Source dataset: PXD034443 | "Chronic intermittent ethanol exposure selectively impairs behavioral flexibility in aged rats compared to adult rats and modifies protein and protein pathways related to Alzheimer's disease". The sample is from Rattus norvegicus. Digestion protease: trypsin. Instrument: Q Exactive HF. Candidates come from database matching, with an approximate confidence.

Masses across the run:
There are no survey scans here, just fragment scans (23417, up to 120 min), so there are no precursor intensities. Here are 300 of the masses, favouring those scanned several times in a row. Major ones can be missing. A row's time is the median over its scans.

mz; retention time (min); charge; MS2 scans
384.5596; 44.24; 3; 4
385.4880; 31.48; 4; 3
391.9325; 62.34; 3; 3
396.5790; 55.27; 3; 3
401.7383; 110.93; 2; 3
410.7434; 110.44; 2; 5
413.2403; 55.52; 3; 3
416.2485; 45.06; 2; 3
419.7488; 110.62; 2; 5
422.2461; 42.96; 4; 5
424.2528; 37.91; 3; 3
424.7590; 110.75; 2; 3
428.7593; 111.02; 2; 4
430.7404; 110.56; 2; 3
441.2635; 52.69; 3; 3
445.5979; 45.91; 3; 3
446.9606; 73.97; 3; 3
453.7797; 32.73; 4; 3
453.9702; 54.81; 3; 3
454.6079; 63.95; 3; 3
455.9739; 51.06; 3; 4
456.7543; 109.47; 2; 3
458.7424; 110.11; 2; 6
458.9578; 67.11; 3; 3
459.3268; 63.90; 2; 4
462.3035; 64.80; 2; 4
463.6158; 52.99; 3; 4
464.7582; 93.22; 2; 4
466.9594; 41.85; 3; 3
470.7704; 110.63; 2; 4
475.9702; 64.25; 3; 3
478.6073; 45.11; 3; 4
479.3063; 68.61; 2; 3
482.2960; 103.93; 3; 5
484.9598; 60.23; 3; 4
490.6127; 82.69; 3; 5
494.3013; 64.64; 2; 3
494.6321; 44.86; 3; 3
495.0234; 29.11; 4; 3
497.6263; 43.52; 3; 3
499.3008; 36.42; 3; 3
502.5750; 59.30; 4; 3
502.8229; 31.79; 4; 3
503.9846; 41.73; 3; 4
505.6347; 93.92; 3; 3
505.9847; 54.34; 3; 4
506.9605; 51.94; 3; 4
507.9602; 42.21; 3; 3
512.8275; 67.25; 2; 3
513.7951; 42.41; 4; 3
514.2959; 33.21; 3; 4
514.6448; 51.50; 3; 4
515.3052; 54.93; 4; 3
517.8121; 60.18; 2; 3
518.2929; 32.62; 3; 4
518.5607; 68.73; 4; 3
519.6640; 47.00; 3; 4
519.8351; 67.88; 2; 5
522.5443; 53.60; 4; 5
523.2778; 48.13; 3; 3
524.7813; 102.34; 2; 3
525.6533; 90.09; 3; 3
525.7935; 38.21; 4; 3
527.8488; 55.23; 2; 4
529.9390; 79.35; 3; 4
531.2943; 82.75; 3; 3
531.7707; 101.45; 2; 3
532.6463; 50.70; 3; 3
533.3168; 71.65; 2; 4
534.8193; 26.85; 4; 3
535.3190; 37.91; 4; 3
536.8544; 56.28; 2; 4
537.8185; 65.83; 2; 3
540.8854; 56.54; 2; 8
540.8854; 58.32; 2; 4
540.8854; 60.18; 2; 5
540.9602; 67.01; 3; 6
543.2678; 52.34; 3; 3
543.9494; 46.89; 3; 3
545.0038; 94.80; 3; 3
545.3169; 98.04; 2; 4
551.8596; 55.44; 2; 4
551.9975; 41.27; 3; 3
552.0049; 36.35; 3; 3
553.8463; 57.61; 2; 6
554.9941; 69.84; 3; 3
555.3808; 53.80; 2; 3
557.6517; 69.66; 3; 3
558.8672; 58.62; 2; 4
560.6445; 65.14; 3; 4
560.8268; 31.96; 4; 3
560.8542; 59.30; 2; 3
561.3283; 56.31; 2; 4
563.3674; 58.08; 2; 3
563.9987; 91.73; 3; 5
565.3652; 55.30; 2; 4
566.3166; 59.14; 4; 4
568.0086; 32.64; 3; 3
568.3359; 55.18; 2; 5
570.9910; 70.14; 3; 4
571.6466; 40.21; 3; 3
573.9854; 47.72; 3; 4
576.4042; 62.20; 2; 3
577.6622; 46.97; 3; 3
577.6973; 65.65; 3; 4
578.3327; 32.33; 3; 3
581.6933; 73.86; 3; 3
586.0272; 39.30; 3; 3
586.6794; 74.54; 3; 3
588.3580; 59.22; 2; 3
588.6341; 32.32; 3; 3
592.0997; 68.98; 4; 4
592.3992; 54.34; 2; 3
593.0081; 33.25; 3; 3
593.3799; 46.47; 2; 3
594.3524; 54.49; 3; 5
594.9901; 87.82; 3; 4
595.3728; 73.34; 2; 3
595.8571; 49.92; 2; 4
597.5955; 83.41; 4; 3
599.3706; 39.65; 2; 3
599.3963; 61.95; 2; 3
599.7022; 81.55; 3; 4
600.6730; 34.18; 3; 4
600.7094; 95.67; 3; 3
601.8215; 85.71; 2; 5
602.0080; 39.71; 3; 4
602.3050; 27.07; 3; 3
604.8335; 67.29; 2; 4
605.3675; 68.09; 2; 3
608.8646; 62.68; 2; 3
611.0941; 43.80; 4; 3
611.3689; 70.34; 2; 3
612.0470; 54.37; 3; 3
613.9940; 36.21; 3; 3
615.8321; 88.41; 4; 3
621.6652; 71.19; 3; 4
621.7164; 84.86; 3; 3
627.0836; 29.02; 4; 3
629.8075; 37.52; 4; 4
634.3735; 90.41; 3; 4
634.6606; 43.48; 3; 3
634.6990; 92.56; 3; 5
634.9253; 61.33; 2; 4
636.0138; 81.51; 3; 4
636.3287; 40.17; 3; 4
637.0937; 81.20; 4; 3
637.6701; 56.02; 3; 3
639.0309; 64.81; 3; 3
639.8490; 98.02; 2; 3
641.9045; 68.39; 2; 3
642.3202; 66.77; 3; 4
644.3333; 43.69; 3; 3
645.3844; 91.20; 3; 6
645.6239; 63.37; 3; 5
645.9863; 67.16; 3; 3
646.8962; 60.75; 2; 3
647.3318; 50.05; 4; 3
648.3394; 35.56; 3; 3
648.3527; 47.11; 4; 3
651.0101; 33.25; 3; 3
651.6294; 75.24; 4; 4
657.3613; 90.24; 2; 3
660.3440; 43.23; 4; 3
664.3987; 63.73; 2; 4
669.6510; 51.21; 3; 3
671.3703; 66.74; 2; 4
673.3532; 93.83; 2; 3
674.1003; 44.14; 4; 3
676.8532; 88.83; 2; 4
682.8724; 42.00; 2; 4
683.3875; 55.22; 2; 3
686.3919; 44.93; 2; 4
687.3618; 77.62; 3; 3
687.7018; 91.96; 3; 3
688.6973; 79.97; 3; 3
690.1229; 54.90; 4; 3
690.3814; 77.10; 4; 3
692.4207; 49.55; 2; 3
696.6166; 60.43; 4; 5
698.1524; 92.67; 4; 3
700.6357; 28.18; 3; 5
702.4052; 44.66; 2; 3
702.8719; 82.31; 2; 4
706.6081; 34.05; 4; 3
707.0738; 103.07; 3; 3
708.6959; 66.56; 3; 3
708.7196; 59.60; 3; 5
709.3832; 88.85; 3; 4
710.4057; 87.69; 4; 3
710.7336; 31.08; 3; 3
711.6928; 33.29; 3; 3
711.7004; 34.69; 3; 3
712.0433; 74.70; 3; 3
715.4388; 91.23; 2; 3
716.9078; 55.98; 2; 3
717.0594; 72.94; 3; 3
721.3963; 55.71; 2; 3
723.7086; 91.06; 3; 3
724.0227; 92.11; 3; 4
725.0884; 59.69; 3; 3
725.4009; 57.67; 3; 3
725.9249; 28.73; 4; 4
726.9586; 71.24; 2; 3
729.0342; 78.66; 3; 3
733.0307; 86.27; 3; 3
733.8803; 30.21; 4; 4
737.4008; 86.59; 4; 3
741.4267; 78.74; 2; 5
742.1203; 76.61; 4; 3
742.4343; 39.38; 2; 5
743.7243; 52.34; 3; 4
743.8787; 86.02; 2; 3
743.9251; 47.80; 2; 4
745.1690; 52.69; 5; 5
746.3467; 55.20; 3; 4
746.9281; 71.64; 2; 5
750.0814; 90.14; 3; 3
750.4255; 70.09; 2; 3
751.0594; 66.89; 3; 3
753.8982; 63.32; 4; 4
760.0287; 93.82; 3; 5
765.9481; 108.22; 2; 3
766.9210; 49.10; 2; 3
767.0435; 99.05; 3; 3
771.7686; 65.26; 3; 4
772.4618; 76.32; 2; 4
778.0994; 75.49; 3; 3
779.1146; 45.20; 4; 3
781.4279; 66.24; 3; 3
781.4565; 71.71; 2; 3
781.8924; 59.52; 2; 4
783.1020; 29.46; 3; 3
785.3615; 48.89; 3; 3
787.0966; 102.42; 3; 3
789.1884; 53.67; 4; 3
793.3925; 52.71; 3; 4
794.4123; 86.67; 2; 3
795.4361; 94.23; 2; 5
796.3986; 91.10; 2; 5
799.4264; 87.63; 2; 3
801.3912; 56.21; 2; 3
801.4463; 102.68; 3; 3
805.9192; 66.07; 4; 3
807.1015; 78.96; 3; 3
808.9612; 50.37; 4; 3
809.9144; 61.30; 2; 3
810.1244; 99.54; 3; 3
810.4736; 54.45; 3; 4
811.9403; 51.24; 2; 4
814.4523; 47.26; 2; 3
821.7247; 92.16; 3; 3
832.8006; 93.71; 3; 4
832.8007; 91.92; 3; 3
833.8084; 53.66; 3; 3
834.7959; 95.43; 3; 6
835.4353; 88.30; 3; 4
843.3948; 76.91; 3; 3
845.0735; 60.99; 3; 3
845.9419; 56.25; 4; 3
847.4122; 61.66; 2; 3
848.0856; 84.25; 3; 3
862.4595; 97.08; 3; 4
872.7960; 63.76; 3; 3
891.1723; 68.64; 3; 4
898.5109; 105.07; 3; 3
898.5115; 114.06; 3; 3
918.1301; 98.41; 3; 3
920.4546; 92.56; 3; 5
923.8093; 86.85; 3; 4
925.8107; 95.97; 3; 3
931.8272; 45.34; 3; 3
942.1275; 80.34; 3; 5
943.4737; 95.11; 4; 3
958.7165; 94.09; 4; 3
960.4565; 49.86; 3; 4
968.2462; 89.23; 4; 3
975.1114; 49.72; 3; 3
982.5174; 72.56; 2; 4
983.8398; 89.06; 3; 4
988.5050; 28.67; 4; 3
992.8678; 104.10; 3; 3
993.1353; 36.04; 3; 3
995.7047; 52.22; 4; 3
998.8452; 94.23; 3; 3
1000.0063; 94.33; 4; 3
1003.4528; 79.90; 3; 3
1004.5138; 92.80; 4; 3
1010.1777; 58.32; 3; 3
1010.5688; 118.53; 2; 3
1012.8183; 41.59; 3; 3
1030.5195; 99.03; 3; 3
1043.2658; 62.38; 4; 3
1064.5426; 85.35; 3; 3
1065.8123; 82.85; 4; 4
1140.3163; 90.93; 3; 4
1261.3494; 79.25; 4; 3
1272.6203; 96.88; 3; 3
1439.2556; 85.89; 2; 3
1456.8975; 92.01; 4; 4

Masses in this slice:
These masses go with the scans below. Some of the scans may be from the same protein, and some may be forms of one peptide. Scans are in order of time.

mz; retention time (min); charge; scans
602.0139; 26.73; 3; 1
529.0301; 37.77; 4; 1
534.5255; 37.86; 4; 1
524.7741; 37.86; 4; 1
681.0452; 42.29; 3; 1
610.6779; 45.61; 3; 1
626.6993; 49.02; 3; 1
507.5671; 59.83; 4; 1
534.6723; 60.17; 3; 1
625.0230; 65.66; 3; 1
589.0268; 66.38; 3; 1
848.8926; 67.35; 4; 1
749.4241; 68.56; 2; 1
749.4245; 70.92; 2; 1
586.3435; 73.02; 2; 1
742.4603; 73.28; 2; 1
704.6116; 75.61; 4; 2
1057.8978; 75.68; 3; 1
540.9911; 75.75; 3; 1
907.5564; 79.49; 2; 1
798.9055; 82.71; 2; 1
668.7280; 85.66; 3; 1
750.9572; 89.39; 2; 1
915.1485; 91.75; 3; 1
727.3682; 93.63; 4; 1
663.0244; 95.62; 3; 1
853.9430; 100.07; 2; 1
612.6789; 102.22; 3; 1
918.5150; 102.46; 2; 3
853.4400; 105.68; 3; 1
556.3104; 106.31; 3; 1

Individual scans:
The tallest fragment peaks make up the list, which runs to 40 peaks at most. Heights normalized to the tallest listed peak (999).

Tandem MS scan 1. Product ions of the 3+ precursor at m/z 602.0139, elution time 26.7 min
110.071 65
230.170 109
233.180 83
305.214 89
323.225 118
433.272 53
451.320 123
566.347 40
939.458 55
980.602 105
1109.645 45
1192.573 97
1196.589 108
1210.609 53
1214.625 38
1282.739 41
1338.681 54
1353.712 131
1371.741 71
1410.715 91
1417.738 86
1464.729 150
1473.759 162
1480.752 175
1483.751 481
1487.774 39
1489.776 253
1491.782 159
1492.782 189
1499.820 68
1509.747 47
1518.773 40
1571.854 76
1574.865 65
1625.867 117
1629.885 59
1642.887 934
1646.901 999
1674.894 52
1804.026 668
Ions assigned: prec = 1804.03, b6 = 1353.71, y1 = 451.32, b3 = 980.60, whole tag = 305.21, y5 = 939.46, b1 = 433.27, b4 = 1109.65, y2 = 566.35
Suggested sequence: (+304.21)-QK(+304.21)DEEDK(+304.21) - 0.90

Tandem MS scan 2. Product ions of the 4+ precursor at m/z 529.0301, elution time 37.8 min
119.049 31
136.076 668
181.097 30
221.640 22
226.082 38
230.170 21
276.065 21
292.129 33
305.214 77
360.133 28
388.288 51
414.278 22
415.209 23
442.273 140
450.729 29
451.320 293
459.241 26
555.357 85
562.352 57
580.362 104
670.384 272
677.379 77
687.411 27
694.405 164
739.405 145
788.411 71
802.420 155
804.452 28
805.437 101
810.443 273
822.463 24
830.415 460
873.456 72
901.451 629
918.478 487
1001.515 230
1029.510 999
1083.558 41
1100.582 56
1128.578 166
Ions assigned: b6 = 1029.51, imm(Y) = 136.08, b5 = 901.45, b4 = 830.42, y1 = 451.32, b3 = 670.38, a6 = 1001.52, b7 = 1128.58, y3 = 694.41, a4 = 802.42, b1 = 442.27, y2 = 580.36, y4-NH3 = 805.44, b2 = 555.36, y3-NH3 = 677.38, whole tag = 305.21, a5 = 873.46, y2-H2O = 562.35, a7 = 1100.58, int YQ = 292.13, y4-H2O = 804.45, int C(+57.02)AQ = 360.13, y4 = 822.46, b1^2 = 221.64, a1 = 414.28, int DC(+57.02) = 276.07
Suggested sequence: (+304.21)-HIDC(+57.02)AQVYQNEK(+304.21) - 0.99

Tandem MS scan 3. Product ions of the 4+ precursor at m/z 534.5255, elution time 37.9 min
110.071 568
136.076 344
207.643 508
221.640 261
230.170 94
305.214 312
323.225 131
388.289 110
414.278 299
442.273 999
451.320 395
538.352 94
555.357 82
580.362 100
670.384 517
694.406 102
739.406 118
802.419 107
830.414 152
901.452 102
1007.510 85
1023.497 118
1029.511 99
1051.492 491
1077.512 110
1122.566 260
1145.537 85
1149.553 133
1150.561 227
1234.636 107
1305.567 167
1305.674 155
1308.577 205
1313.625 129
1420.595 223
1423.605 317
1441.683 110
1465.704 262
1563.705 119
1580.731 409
Ions assigned: no assignments
Suggested sequence: no peptide assigned

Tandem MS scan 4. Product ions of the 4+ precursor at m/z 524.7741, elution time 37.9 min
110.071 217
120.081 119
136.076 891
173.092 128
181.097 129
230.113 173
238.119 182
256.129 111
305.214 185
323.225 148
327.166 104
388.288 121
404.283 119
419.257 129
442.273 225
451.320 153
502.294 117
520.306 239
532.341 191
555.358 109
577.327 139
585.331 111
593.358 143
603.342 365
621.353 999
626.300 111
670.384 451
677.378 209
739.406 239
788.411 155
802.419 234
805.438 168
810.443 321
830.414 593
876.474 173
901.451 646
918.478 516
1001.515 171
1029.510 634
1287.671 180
Compared with scan 2, this peptide measures about 17.02 Da lighter. The peaks in common include that scan's b1, b2, b3, b4, b5, b6 and y1. Shifted by that mass: scan 2's y3 to 677.38, y4 to 805.44.
Ions assigned: imm(Y) = 136.08, b5 = 901.45, b6 = 1029.51, b4 = 830.41, b3 = 670.38, a4 = 802.42, b1 = 442.27, imm(H) = 110.07, y3 = 677.38, whole tag = 305.21, a6 = 1001.52, y4 = 805.44, y4-NH3 = 788.41, y1 = 451.32, b2 = 555.36
Suggested sequence: (+304.21)-HIDC(+57.02)AQVYQN(-17.03)EK(+304.21) - 0.65; else (+304.21)-HIDC(+57.02)AQVYQ(-17.03)NEK(+304.21) - 0.05
Same sequence; the site is what is uncertain.

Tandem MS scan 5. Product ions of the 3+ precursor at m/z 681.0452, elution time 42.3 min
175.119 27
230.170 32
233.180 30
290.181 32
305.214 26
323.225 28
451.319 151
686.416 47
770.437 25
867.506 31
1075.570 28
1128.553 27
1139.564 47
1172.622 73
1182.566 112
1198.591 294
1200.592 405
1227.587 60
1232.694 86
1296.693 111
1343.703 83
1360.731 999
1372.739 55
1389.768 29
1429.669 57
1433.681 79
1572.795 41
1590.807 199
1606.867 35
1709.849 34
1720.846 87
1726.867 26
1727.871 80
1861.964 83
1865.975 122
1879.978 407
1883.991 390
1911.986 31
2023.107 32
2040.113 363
Ions assigned: b10 = 1590.81, y1 = 451.32, b7 = 1172.62, b9 = 1372.74, b3-NH3 = 686.42, b10-H2O = 1572.80, whole tag = 305.21, y3 = 770.44
Suggested sequence: (+304.21)-ELRPNEEVTW(+31.99)K(+304.21) - 0.40

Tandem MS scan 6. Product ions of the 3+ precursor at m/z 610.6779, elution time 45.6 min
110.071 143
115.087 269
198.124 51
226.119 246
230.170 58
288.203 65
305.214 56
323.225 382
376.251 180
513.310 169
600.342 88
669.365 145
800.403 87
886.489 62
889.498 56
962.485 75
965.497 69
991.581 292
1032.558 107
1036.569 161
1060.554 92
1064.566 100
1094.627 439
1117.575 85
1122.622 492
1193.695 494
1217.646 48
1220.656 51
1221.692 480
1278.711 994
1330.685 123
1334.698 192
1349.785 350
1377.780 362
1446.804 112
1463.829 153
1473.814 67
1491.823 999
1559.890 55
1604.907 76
Ions assigned: no assignments
Suggested sequence: no reliable match

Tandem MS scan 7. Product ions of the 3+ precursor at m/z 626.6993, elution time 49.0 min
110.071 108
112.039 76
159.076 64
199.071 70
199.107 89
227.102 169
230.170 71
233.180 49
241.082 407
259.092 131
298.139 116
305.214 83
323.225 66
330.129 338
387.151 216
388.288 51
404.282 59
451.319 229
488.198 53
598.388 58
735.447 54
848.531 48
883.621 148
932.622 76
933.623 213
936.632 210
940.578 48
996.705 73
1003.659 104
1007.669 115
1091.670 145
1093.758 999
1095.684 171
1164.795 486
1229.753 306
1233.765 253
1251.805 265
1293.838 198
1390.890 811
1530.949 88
Ions assigned: y4 = 1093.76, y7 = 1390.89, y5 = 1164.80, b2-H2O = 241.08, b3 = 330.13, y1 = 451.32, b4 = 387.15, y6 = 1293.84, int PE = 227.10, y2 = 883.62, b2 = 259.09, int PEA = 298.14, int TP = 199.11, y9-H2O = 1530.95, whole tag = 305.21, y3 = 996.71, int GT = 159.08, b5 = 488.20, int PEAPIK(+304.21) = 940.58
Suggested sequence: (+42.01)-SEAGTPEAPIK(+304.21)K(+304.21) - 0.99

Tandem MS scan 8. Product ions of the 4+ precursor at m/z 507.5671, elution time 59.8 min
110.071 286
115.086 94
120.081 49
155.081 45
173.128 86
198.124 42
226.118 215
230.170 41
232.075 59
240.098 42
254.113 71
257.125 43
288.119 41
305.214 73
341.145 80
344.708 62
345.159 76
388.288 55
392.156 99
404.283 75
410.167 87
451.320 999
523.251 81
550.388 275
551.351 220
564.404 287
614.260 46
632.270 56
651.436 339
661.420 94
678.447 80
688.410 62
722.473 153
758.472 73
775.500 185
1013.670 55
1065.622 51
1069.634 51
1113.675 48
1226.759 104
Ions assigned: y1 = 451.32, imm(H) = 110.07, b2 = 551.35, y5 = 1226.76, y6-H2O^2 = 661.42, b1 = 404.28, whole tag = 305.21, b3 = 688.41, b3^2 = 344.71, imm(F) = 120.08, y4 = 1113.68
Suggested sequence: (+304.21)-VFHILDK(+304.21)DK(+304.21) - 0.99

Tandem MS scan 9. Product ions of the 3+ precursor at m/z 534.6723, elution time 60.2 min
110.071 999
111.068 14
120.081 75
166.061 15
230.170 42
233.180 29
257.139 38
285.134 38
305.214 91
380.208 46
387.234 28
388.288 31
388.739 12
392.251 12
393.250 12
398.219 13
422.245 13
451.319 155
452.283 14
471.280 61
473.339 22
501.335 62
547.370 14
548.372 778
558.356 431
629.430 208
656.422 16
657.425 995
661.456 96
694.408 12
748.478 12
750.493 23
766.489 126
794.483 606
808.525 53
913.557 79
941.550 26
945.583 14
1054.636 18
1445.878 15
Ions assigned: imm(H) = 110.07, b4 = 657.43, y2 = 548.37, b5 = 794.48, b3 = 558.36, a4 = 629.43, y1 = 451.32, a5 = 766.49, y3 = 661.46, whole tag = 305.21, a6 = 913.56, imm(F) = 120.08, b2 = 501.34, b6^2 = 471.28, y4 = 808.53, int HF = 285.13, int HF-CO = 257.14, b6 = 941.55, a2 = 473.34, b7 = 1054.64, y5 = 945.58, int HFL = 398.22, b5-H2O^2 = 388.74
Suggested sequence: (+304.21)-PVGVHFLPK(+304.21) - 0.99

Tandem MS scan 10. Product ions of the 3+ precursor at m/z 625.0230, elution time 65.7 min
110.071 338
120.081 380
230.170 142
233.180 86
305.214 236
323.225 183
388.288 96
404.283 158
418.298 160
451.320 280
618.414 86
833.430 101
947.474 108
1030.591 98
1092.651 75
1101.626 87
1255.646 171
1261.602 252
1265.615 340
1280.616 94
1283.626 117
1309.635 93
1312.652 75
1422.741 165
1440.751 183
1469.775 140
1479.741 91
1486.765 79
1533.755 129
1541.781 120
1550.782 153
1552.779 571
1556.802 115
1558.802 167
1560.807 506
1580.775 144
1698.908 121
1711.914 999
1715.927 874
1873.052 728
Ions assigned: no assignments
Suggested sequence: unassigned

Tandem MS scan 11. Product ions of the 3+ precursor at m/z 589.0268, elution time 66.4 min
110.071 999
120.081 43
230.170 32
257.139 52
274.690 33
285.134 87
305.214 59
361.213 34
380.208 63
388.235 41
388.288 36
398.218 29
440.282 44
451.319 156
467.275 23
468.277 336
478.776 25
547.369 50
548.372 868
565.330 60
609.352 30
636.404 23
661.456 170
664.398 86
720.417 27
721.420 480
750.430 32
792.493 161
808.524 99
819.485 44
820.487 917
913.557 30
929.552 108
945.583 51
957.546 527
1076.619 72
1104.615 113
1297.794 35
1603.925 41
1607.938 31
Compared with scan 9, this peptide measures about 163.06 Da heavier. Recurring here: scan 9's y1, y2, y3, y4 and y5. Shifted by that mass: scan 9's b2 to 664.40 (b3 here), b3 to 721.42 (b4 here), b4 to 820.49 (b5 here), b5 to 957.55 (b6 here), b6 to 1104.62 (b7 here).
Ions assigned: imm(H) = 110.07, b5 = 820.49, y2 = 548.37, b6 = 957.55, b4 = 721.42, b1 = 468.28, y3 = 661.46, a5 = 792.49, y1 = 451.32, b7 = 1104.62, a6 = 929.55, y4 = 808.52, int HF = 285.13, b3 = 664.40, a7 = 1076.62, b2 = 565.33, whole tag = 305.21, int HF-CO = 257.14, y5 = 945.58, a1 = 440.28, imm(F) = 120.08, y9 = 1297.79, y2^2 = 274.69, b8^2 = 609.35, int HFL = 398.22, a3 = 636.40
Suggested sequence: (+304.21)-YPVGVHFLPK(+304.21) - 0.99

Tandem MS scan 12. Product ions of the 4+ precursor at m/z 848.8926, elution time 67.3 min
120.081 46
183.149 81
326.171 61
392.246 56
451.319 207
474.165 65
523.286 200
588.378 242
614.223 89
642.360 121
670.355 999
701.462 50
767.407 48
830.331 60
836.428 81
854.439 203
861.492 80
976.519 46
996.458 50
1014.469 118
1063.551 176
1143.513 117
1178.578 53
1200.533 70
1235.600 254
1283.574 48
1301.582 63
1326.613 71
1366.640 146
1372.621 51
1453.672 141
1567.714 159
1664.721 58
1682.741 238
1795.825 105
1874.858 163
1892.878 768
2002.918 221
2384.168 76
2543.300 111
Ions assigned: b3 = 670.36, y14 = 1892.88, y8 = 1235.60, y2 = 588.38, y12 = 1682.74, y15-H2O = 2002.92, y1 = 451.32, b5 = 854.44, b2 = 523.29, y6 = 1063.55, y14-H2O = 1874.86, y11 = 1567.71, y9 = 1366.64, y10 = 1453.67, a3 = 642.36, b6 = 1014.47, b7 = 1143.51, y13 = 1795.83, b5-H2O = 836.43, y4 = 861.49, b8 = 1200.53, int PSC(+57.02)E = 474.17, b9 = 1301.58, int PLD = 326.17, y12-H2O = 1664.72, b1 = 392.25, y7 = 1178.58, b10 = 1372.62, y3 = 701.46, b6-H2O = 996.46, b4 = 767.41, b9-H2O = 1283.57, imm(F) = 120.08, y5 = 976.52
Suggested sequence: (+304.21)-SMFPSC(+57.02)EGTAQPLDNSMGDSDC(+57.02)LHK(+304.21) - 0.99

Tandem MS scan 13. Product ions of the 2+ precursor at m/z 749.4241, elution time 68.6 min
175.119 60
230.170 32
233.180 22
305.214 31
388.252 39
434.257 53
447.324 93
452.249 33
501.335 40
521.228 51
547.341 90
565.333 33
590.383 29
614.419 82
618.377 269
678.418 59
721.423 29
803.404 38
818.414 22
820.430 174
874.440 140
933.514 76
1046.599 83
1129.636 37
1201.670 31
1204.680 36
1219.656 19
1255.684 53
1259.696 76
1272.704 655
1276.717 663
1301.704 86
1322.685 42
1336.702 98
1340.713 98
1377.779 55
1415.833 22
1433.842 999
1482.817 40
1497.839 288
Ions assigned: prec = 1497.84, y6 = 820.43, y8 = 1046.60, b3-CH4SO = 614.42, y7 = 933.51, y1 = 175.12, b3 = 678.42, b2-CH4SO = 501.34, y6-NH3 = 803.40, b2 = 565.33, b1 = 452.25, whole tag = 305.21
Suggested sequence: (+304.21)-M(+15.99)LLHQRSHR - 0.65

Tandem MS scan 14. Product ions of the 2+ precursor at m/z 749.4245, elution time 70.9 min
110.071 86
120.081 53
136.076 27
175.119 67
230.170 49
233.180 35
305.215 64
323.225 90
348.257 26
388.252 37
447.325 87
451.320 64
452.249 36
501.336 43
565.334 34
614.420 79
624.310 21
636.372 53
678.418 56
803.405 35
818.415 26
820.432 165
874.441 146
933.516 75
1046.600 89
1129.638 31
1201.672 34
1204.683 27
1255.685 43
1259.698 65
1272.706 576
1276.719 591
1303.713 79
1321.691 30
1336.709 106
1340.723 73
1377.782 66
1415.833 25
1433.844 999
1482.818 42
Ions assigned: y6 = 820.43, y8 = 1046.60, imm(H) = 110.07, b3-CH4SO = 614.42, y7 = 933.52, y1 = 175.12, whole tag = 305.22, b3 = 678.42, b2-CH4SO = 501.34, b1 = 452.25, y6-NH3 = 803.41, b2 = 565.33
Suggested sequence: (+304.21)-M(+15.99)LLHQRSHR - 0.55

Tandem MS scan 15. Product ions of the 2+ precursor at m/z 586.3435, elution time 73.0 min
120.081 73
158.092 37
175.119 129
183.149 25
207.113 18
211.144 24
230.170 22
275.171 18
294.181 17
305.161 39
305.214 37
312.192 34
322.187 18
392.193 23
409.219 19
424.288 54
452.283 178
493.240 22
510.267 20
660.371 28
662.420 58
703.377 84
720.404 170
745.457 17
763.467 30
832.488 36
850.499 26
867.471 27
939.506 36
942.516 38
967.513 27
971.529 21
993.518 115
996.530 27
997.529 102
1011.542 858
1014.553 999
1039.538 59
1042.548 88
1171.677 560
Ions assigned: prec = 1171.68, b1 = 452.28, y6 = 720.40, y1 = 175.12, y6-NH3 = 703.38, imm(F) = 120.08, b3 = 662.42, a1 = 424.29, y2-NH3 = 305.16, whole tag = 305.21, y1-NH3 = 158.09, b5-H2O = 832.49, int PLT = 312.19, b4 = 763.47, b5 = 850.50, y3-NH3 = 392.19, y4-NH3 = 493.24, y4 = 510.27, y3 = 409.22, y2 = 322.19, int PLT-H2O = 294.18, b4-H2O = 745.46
Suggested sequence: (+304.21)-FPLTSFR - 0.99

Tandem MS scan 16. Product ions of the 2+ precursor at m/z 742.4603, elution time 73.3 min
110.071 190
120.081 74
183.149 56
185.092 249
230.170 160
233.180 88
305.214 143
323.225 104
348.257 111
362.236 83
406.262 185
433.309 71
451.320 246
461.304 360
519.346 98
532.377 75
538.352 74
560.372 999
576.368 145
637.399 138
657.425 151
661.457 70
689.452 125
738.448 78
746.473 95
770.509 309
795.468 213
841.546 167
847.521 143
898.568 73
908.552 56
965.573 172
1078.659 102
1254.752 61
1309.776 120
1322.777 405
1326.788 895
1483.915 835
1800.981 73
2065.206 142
Ions assigned: prec = 1483.92, y1 = 451.32, y4 = 795.47, b1 = 406.26, y6 = 965.57, b3 = 576.37, whole tag = 305.21, b6 = 847.52, y2 = 637.40, b4 = 689.45, y7 = 1078.66, b2 = 519.35, b5 = 746.47, y3 = 738.45, y1-H2O = 433.31, a4 = 661.46, y5 = 908.55
Suggested sequence: (+304.21)-TLGLGTWK(+304.21) - 0.99

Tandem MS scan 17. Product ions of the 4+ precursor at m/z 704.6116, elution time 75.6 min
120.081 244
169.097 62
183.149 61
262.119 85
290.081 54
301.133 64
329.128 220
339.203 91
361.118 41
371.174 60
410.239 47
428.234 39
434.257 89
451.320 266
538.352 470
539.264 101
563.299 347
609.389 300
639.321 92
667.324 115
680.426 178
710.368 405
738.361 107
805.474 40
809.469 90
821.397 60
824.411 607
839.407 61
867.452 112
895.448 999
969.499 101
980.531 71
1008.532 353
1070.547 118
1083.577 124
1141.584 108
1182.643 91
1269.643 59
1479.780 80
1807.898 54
Ions assigned: b5 = 895.45, b4 = 824.41, y2 = 538.35, b3 = 710.37, b6 = 1008.53, b2 = 563.30, y3 = 609.39, y1 = 451.32, imm(F) = 120.08, int PAC(+57.02) = 329.13, y4 = 680.43, y7 = 1070.55, int PAC(+57.02)PIQ = 667.32, a5 = 867.45, y8 = 1141.58, y6 = 969.50, int PAC(+57.02)PI = 539.26, int PIQ = 339.20, y5 = 809.47, b1 = 434.26, int FN = 262.12, y11 = 1479.78, a6 = 980.53, int PA = 169.10, int C(+57.02)PI = 371.17, y9 = 1269.64, int C(+57.02)E = 290.08, y14 = 1807.90, int PIQA = 410.24, int C(+57.02)EA = 361.12
Suggested sequence: (+304.21)-EEFNALPAC(+57.02)PIQATC(+57.02)EAASK(+304.21) - 0.99

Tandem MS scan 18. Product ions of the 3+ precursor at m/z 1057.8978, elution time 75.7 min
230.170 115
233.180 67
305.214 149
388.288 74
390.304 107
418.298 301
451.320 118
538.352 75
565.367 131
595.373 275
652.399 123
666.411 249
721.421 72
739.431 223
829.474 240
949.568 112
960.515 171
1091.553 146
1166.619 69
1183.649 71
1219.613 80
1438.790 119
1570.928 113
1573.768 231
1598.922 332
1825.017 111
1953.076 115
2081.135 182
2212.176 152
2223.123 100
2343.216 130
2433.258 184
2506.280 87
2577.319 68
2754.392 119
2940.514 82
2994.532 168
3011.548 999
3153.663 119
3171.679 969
Ions assigned: prec = 3171.68, b9 = 1598.92, b1 = 418.30, y3 = 595.37, y4 = 666.41, y5 = 829.47, y11 = 1573.77, b4 = 739.43, y16 = 2433.26, b13 = 2081.14, y6 = 960.52, b14 = 2212.18, whole tag = 305.21, y7 = 1091.55, b2 = 565.37, b15 = 2343.22, b3 = 652.40, y19 = 2754.39, y1 = 451.32, b12 = 1953.08, a9 = 1570.93, b6 = 949.57, b11 = 1825.02, a1 = 390.30, y14 = 2223.12, b16 = 2506.28, y8 = 1219.61, y2 = 538.35, b4-H2O = 721.42, b8 = 1166.62, b17 = 2577.32
Suggested sequence: (+304.21)-IFSSPLGC(+57.02)K(+304.21)PEQQMMYAGSK(+304.21) - 0.99

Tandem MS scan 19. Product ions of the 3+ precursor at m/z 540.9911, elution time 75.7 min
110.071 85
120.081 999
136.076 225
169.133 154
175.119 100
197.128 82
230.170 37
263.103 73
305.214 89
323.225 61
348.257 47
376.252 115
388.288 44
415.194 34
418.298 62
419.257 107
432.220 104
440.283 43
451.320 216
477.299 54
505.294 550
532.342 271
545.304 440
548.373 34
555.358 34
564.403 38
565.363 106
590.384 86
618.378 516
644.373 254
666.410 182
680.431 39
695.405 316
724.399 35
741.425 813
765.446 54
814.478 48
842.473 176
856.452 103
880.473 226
Ions assigned: imm(F) = 120.08, b3 = 695.41, b2 = 532.34, imm(Y) = 136.08, y1 = 451.32, y3 = 666.41, b4 = 842.47, b1 = 419.26, y2 = 565.36, whole tag = 305.21, a4 = 814.48
Suggested sequence: (+304.21)-NLYFLTNK(+304.21) - 0.99

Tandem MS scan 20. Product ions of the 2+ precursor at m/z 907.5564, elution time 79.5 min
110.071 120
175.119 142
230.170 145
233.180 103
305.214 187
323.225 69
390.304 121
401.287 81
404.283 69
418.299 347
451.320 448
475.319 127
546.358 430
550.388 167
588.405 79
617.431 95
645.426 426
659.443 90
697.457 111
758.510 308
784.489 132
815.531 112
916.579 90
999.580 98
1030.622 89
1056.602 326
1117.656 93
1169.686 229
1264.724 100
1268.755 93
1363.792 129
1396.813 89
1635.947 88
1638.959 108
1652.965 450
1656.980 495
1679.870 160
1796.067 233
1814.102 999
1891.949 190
Ions assigned: prec = 1814.10, y1 = 451.32, b2 = 546.36, b3 = 645.43, b1 = 418.30, y7 = 1056.60, b4 = 758.51, y8 = 1169.69, whole tag = 305.21, y2 = 550.39, y4 = 784.49, b10 = 1363.79, a1 = 390.30, b5 = 815.53, y3 = 697.46, b9 = 1264.72, y6 = 999.58, a3 = 617.43, y9 = 1268.76, b8 = 1117.66, b6 = 916.58, b7 = 1030.62, y10 = 1396.81
Suggested sequence: (+304.21)-LQVLGTNSFVK(+304.21) - 0.99

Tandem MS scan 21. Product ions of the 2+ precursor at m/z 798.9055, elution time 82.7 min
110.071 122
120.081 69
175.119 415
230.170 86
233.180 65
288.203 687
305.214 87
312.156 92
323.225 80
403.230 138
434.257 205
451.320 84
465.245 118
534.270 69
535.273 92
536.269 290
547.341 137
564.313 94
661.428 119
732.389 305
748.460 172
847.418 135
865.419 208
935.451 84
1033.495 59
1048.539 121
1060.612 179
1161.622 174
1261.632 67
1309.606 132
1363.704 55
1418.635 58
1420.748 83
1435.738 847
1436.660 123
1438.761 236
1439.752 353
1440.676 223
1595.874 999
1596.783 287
Ions assigned: y2 = 288.20, y1 = 175.12, y6 = 732.39, b4 = 865.42, y3 = 403.23, y7 = 847.42, b8 = 1309.61, b1 = 465.25, b2 = 564.31, whole tag = 305.21, y8 = 1033.50
Suggested sequence: (+304.21)-C(+57.02)VWDLTDDLR - 0.99

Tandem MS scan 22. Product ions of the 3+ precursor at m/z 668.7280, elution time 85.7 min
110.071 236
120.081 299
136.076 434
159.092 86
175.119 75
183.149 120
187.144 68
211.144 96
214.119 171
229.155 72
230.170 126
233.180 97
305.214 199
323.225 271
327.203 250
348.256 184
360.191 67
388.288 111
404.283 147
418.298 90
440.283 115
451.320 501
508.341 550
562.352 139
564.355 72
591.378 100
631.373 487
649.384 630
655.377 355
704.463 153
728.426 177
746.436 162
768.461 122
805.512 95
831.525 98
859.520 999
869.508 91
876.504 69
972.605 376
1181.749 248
Ions assigned: b6 = 859.52, b4 = 649.38, y2 = 508.34, y1 = 451.32, b4-H2O = 631.37, imm(Y) = 136.08, b7 = 972.61, y3 = 655.38, whole tag = 305.21, b5-H2O = 728.43, b5 = 746.44, y4-CH4SO = 704.46, b1 = 404.28, b3 = 562.35, y4 = 768.46, int PL-CO = 183.15, y3-CH4SO = 591.38, a6 = 831.53, int PL = 211.14, y5-CH4SO = 805.51, y5 = 869.51
Suggested sequence: (+304.21)-VSASPLLYTLM(+15.99)GK(+304.21) - 0.99

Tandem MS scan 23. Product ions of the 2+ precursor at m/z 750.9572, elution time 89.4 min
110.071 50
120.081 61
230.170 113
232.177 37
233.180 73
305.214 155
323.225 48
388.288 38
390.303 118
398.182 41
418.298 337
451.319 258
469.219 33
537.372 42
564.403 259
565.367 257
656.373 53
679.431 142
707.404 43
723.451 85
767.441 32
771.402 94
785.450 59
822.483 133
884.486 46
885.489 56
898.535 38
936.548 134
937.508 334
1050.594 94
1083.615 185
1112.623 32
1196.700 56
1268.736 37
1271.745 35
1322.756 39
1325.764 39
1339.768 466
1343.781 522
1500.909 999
Ions assigned: prec = 1500.91, b1 = 418.30, b5 = 937.51, y2 = 564.40, y1 = 451.32, b2 = 565.37, y6 = 1083.62, whole tag = 305.21, y3 = 679.43, y5 = 936.55, b4 = 822.48, a1 = 390.30, b6 = 1050.59, a3 = 723.45, imm(F) = 120.08, a2 = 537.37
Suggested sequence: (+304.21)-LFWADLK(+304.21) - 0.98

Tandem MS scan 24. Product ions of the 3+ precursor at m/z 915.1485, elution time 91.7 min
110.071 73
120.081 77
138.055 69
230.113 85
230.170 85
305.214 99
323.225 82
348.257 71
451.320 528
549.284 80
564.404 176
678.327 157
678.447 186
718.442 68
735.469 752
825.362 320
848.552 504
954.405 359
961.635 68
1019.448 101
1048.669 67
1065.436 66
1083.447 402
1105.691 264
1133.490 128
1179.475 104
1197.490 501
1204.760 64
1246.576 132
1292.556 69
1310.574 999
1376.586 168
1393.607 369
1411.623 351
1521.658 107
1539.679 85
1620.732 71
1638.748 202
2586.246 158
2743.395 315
Ions assigned: b8 = 1310.57, y4 = 735.47, y1 = 451.32, y5 = 848.55, b7 = 1197.49, b6 = 1083.45, b9-H2O = 1393.61, b5 = 954.41, b9 = 1411.62, b4 = 825.36, y8 = 1105.69, b11 = 1638.75, y3 = 678.45, y2 = 564.40, b3 = 678.33, b8-CH4SO = 1246.58, b7-CH4SO = 1133.49, b10-H2O = 1521.66, b7-H2O = 1179.48, b6-CH4SO = 1019.45, whole tag = 305.21, int TQ = 230.11, b10 = 1539.68, b2 = 549.28, b11-H2O = 1620.73, b8-H2O = 1292.56, y6 = 961.64, y4-NH3 = 718.44, y7 = 1048.67, b6-H2O = 1065.44, y9 = 1204.76
Suggested sequence: (+304.21)-EDEM(+15.99)EENLTQVGSILGNLK(+304.21) - 0.99

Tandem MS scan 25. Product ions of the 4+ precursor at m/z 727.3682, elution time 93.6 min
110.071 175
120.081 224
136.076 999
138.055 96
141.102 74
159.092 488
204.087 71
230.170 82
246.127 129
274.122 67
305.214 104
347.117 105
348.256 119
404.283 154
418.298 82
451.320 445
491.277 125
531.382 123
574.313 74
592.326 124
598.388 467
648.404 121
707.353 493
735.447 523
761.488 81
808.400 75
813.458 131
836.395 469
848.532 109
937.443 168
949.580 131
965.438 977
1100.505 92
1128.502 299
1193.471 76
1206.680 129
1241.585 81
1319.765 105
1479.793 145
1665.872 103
Ions assigned: imm(Y) = 136.08, b6 = 965.44, y3 = 735.45, b4 = 707.35, imm(W) = 159.09, b5 = 836.40, y2 = 598.39, y1 = 451.32, b7 = 1128.50, imm(F) = 120.08, imm(H) = 110.07, a6 = 937.44, y9 = 1479.79, y5 = 949.58, int C(+57.02)I-CO = 246.13, y7 = 1206.68, b2 = 491.28, b3 = 592.33, y4 = 848.53, y8 = 1319.77, int WC(+57.02) = 347.12, whole tag = 305.21, y10 = 1665.87, a7 = 1100.51, b8 = 1241.59, a5 = 808.40, b3-H2O = 574.31, int C(+57.02)I = 274.12
Suggested sequence: (+304.21)-GETDEEYLWC(+57.02)IEQTLHFK(+304.21) - 0.99

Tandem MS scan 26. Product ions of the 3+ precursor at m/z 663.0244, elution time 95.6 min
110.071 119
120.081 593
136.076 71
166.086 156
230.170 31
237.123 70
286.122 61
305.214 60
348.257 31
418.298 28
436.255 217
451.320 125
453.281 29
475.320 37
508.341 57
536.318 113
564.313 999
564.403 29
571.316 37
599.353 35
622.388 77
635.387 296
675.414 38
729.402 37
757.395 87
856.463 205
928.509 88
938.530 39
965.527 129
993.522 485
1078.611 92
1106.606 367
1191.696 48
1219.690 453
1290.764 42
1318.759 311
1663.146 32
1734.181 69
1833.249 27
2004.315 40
Ions assigned: imm(F) = 120.08, b5 = 993.52, b7 = 1219.69, b6 = 1106.61, b8 = 1318.76, b4 = 856.46, y1 = 166.09, a5 = 965.53, imm(H) = 110.07, a6 = 1078.61, b3 = 757.40, y2 = 237.12, int PMG = 286.12, whole tag = 305.21, a7 = 1191.70, a8 = 1290.76, b2 = 571.32, a3 = 729.40
Suggested sequence: (+304.21)-EHWVHILVPMGFAF - 0.99

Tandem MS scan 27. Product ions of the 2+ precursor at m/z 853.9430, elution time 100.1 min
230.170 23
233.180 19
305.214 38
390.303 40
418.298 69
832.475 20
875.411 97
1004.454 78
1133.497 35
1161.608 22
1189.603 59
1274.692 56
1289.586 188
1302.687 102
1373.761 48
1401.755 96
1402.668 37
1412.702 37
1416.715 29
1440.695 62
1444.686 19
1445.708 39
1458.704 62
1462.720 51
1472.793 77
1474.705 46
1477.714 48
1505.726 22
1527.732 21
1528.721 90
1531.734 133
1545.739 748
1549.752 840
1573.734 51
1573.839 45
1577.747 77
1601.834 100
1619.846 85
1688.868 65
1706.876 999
Ions assigned: no assignments
Suggested sequence: no confident match

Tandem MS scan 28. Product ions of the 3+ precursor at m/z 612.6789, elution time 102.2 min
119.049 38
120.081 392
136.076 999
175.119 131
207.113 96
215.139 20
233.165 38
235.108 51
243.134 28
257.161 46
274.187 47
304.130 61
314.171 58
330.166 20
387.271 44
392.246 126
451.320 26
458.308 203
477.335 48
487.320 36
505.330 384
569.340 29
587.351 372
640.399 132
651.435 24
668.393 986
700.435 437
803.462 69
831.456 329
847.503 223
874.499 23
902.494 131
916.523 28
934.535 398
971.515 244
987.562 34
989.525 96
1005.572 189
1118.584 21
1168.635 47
Ions assigned: imm(Y) = 136.08, b3 = 668.39, y6 = 700.44, y8 = 934.54, imm(F) = 120.08, b2 = 505.33, y5 = 587.35, b4 = 831.46, b6-H2O = 971.52, y7 = 847.50, y4 = 458.31, y9 = 1005.57, a3 = 640.40, y1 = 175.12, b5 = 902.49, b1 = 392.25, b6 = 989.53, int YA-CO = 207.11, a4 = 803.46, int LEA = 314.17, int YA = 235.11, a2 = 477.34, y2 = 274.19, y10 = 1168.64, y2-NH3 = 257.16, y3 = 387.27, b2-H2O = 487.32, y9-H2O = 987.56, y5-H2O = 569.34, int LE = 243.13, y8-H2O = 916.52, a5 = 874.50, b7-H2O = 1118.58, int LE-CO = 215.14
Suggested sequence: (+304.21)-SLYYASFLEALVR - 0.99

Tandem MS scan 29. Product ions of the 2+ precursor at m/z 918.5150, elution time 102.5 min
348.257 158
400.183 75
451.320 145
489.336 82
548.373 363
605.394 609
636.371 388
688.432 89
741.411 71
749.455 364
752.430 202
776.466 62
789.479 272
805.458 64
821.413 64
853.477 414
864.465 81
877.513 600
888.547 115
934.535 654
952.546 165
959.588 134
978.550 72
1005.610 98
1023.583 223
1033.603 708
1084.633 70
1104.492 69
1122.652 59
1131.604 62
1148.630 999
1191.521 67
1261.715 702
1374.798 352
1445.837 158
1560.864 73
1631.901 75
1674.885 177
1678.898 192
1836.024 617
Ions assigned: y8 = 934.54, prec = 1836.02
Suggested sequence: (+304.21)-SLYYASFLEALVR - 0.60; else (+304.21)-AHTFLWGIRQFR - 0.05
The evidence is split between these peptides.

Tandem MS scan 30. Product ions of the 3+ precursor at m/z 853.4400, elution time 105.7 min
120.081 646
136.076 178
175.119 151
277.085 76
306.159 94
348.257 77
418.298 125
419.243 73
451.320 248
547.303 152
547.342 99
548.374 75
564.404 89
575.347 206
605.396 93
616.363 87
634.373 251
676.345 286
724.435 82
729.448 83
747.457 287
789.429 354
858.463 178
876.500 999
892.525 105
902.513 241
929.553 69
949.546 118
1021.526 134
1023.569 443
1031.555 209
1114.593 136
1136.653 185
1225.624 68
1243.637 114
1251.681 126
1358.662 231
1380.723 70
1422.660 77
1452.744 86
Ions assigned: b5 = 876.50, imm(F) = 120.08, b6 = 1023.57, y6 = 789.43, b4 = 747.46, y5 = 676.35, b3 = 634.37, y7 = 902.51, y11-CH4SO = 1358.66, y8 = 1031.56, b7 = 1136.65, y4 = 547.30, y1 = 175.12, y9-CH4SO = 1114.59, b8 = 1251.68, b1 = 418.30, y10-CH4SO = 1243.64, b2 = 547.34, y2 = 306.16, b3-H2O = 616.36, b4-H2O = 729.45, y11 = 1422.66, int EM(+15.99) = 277.09, y3 = 419.24, b9 = 1380.72
Suggested sequence: (+304.21)-IESLEFLDEM(+15.99)ELLEQLMR - 0.99

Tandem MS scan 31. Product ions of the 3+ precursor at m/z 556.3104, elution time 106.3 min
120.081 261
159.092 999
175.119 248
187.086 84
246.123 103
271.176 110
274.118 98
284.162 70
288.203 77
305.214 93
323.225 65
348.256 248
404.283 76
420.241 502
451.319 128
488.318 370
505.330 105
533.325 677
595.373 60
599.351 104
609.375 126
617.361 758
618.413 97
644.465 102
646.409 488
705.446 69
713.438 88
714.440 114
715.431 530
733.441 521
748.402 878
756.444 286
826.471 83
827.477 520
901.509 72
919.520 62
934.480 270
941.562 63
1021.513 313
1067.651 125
Ions assigned: imm(W) = 159.09, y6 = 748.40, y5 = 617.36, b2 = 533.33, b4-H2O = 715.43, b4 = 733.44, b1 = 420.24, b3 = 646.41, y4 = 488.32, y8 = 1021.51, y7 = 934.48, y1 = 175.12, y2-NH3 = 271.18, a2 = 505.33, y5-H2O = 599.35, int SW-CO = 246.12, int SW = 274.12, a3 = 618.41, whole tag = 305.21, y2 = 288.20, b5-H2O = 901.51, a4 = 705.45, b5 = 919.52
Suggested sequence: (+304.21)-DLLSWMESIIR - 0.99

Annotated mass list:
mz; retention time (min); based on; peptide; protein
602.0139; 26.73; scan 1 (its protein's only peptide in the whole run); (+304.21)-QK(+304.21)DEEDK(+304.21); Aip (rests on one peptide)
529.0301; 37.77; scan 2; (+304.21)-HIDC(+57.02)AQVYQNEK(+304.21); Akr1b1
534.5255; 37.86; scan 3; unassigned; -
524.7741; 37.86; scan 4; (+304.21)-HIDC(+57.02)AQVYQN(-17.03)EK(+304.21) (uncertain); Akr1b1, if the peptide is right
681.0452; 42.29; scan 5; (+304.21)-ELRPNEEVTW(+31.99)K(+304.21) (only a guess); Ndufb1, if the peptide is right
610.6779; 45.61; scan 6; unassigned; -
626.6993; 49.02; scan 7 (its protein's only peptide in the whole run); (+42.01)-SEAGTPEAPIK(+304.21)K(+304.21); Mustn1 (rests on one peptide)
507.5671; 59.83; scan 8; (+304.21)-VFHILDK(+304.21)DK(+304.21); Pvalb
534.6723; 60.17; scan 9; (+304.21)-PVGVHFLPK(+304.21); Ahcy
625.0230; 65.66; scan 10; unassigned; -
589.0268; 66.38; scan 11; (+304.21)-YPVGVHFLPK(+304.21); Ahcy
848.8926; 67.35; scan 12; (+304.21)-SMFPSC(+57.02)EGTAQPLDNSMGDSDC(+57.02)LHK(+304.21); Cnr1
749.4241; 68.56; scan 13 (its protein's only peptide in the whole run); (+304.21)-M(+15.99)LLHQRSHR (uncertain); Znf467, if the peptide is right (rests on one peptide)
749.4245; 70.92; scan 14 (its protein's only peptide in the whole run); (+304.21)-M(+15.99)LLHQRSHR (uncertain); Znf467, if the peptide is right (rests on one peptide)
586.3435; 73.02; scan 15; (+304.21)-FPLTSFR; Cnr1
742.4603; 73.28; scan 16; (+304.21)-TLGLGTWK(+304.21); Akr1b1
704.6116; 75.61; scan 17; (+304.21)-EEFNALPAC(+57.02)PIQATC(+57.02)EAASK(+304.21); Ptpra
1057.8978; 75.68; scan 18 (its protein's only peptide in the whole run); (+304.21)-IFSSPLGC(+57.02)K(+304.21)PEQQMMYAGSK(+304.21); Gmfb (rests on one peptide)
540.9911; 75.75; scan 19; (+304.21)-NLYFLTNK(+304.21); Efr3a
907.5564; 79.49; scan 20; (+304.21)-LQVLGTNSFVK(+304.21); Efr3a
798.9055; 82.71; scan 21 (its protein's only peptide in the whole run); (+304.21)-C(+57.02)VWDLTDDLR; Lama4 (rests on one peptide)
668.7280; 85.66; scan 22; (+304.21)-VSASPLLYTLM(+15.99)GK(+304.21); Tfrc
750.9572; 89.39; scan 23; (+304.21)-LFWADLK(+304.21); Tfrc
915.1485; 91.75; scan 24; (+304.21)-EDEM(+15.99)EENLTQVGSILGNLK(+304.21); Snap23
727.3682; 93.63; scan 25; (+304.21)-GETDEEYLWC(+57.02)IEQTLHFK(+304.21); Ahcy
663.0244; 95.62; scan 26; (+304.21)-EHWVHILVPMGFAF; Ndufb1
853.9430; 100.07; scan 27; unassigned; -
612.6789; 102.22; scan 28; (+304.21)-SLYYASFLEALVR; Eif3j
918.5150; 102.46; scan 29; (+304.21)-SLYYASFLEALVR (uncertain); Eif3j, if the peptide is right
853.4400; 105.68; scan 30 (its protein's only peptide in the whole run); (+304.21)-IESLEFLDEM(+15.99)ELLEQLMR; Lcmt1 (rests on one peptide)
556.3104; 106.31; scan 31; (+304.21)-DLLSWMESIIR; Sptb

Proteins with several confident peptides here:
- Scans 2 and 16: 2 peptides of Aldo-keto reductase family 1 member B1 (Akr1b1, P07943). These scans cover residues 15-22 and 42-53 of its 316 residues. Scan 4 may belong here too.
- Scans 9, 11 and 25: 3 peptides of Adenosylhomocysteinase (Ahcy, P10760). These scans cover residues 104-121 and 379-388 of its 432 residues.
- Scans 12 and 15: 2 peptides of Cannabinoid receptor 1 (Cnr1, P20272). These scans cover residues 48-54 and 411-435 of its 473 residues.
- Scans 19 and 20: 2 peptides of EFR3 homolog A (Efr3a, A0ABK0LXL3). These scans cover residues 142-152 and 682-689 of its 846 residues.
- Scans 22 and 23: 2 peptides of Transferrin receptor protein 1 (Tfrc, Q99376). These scans cover residues 124-130 and 497-509 of its 761 residues.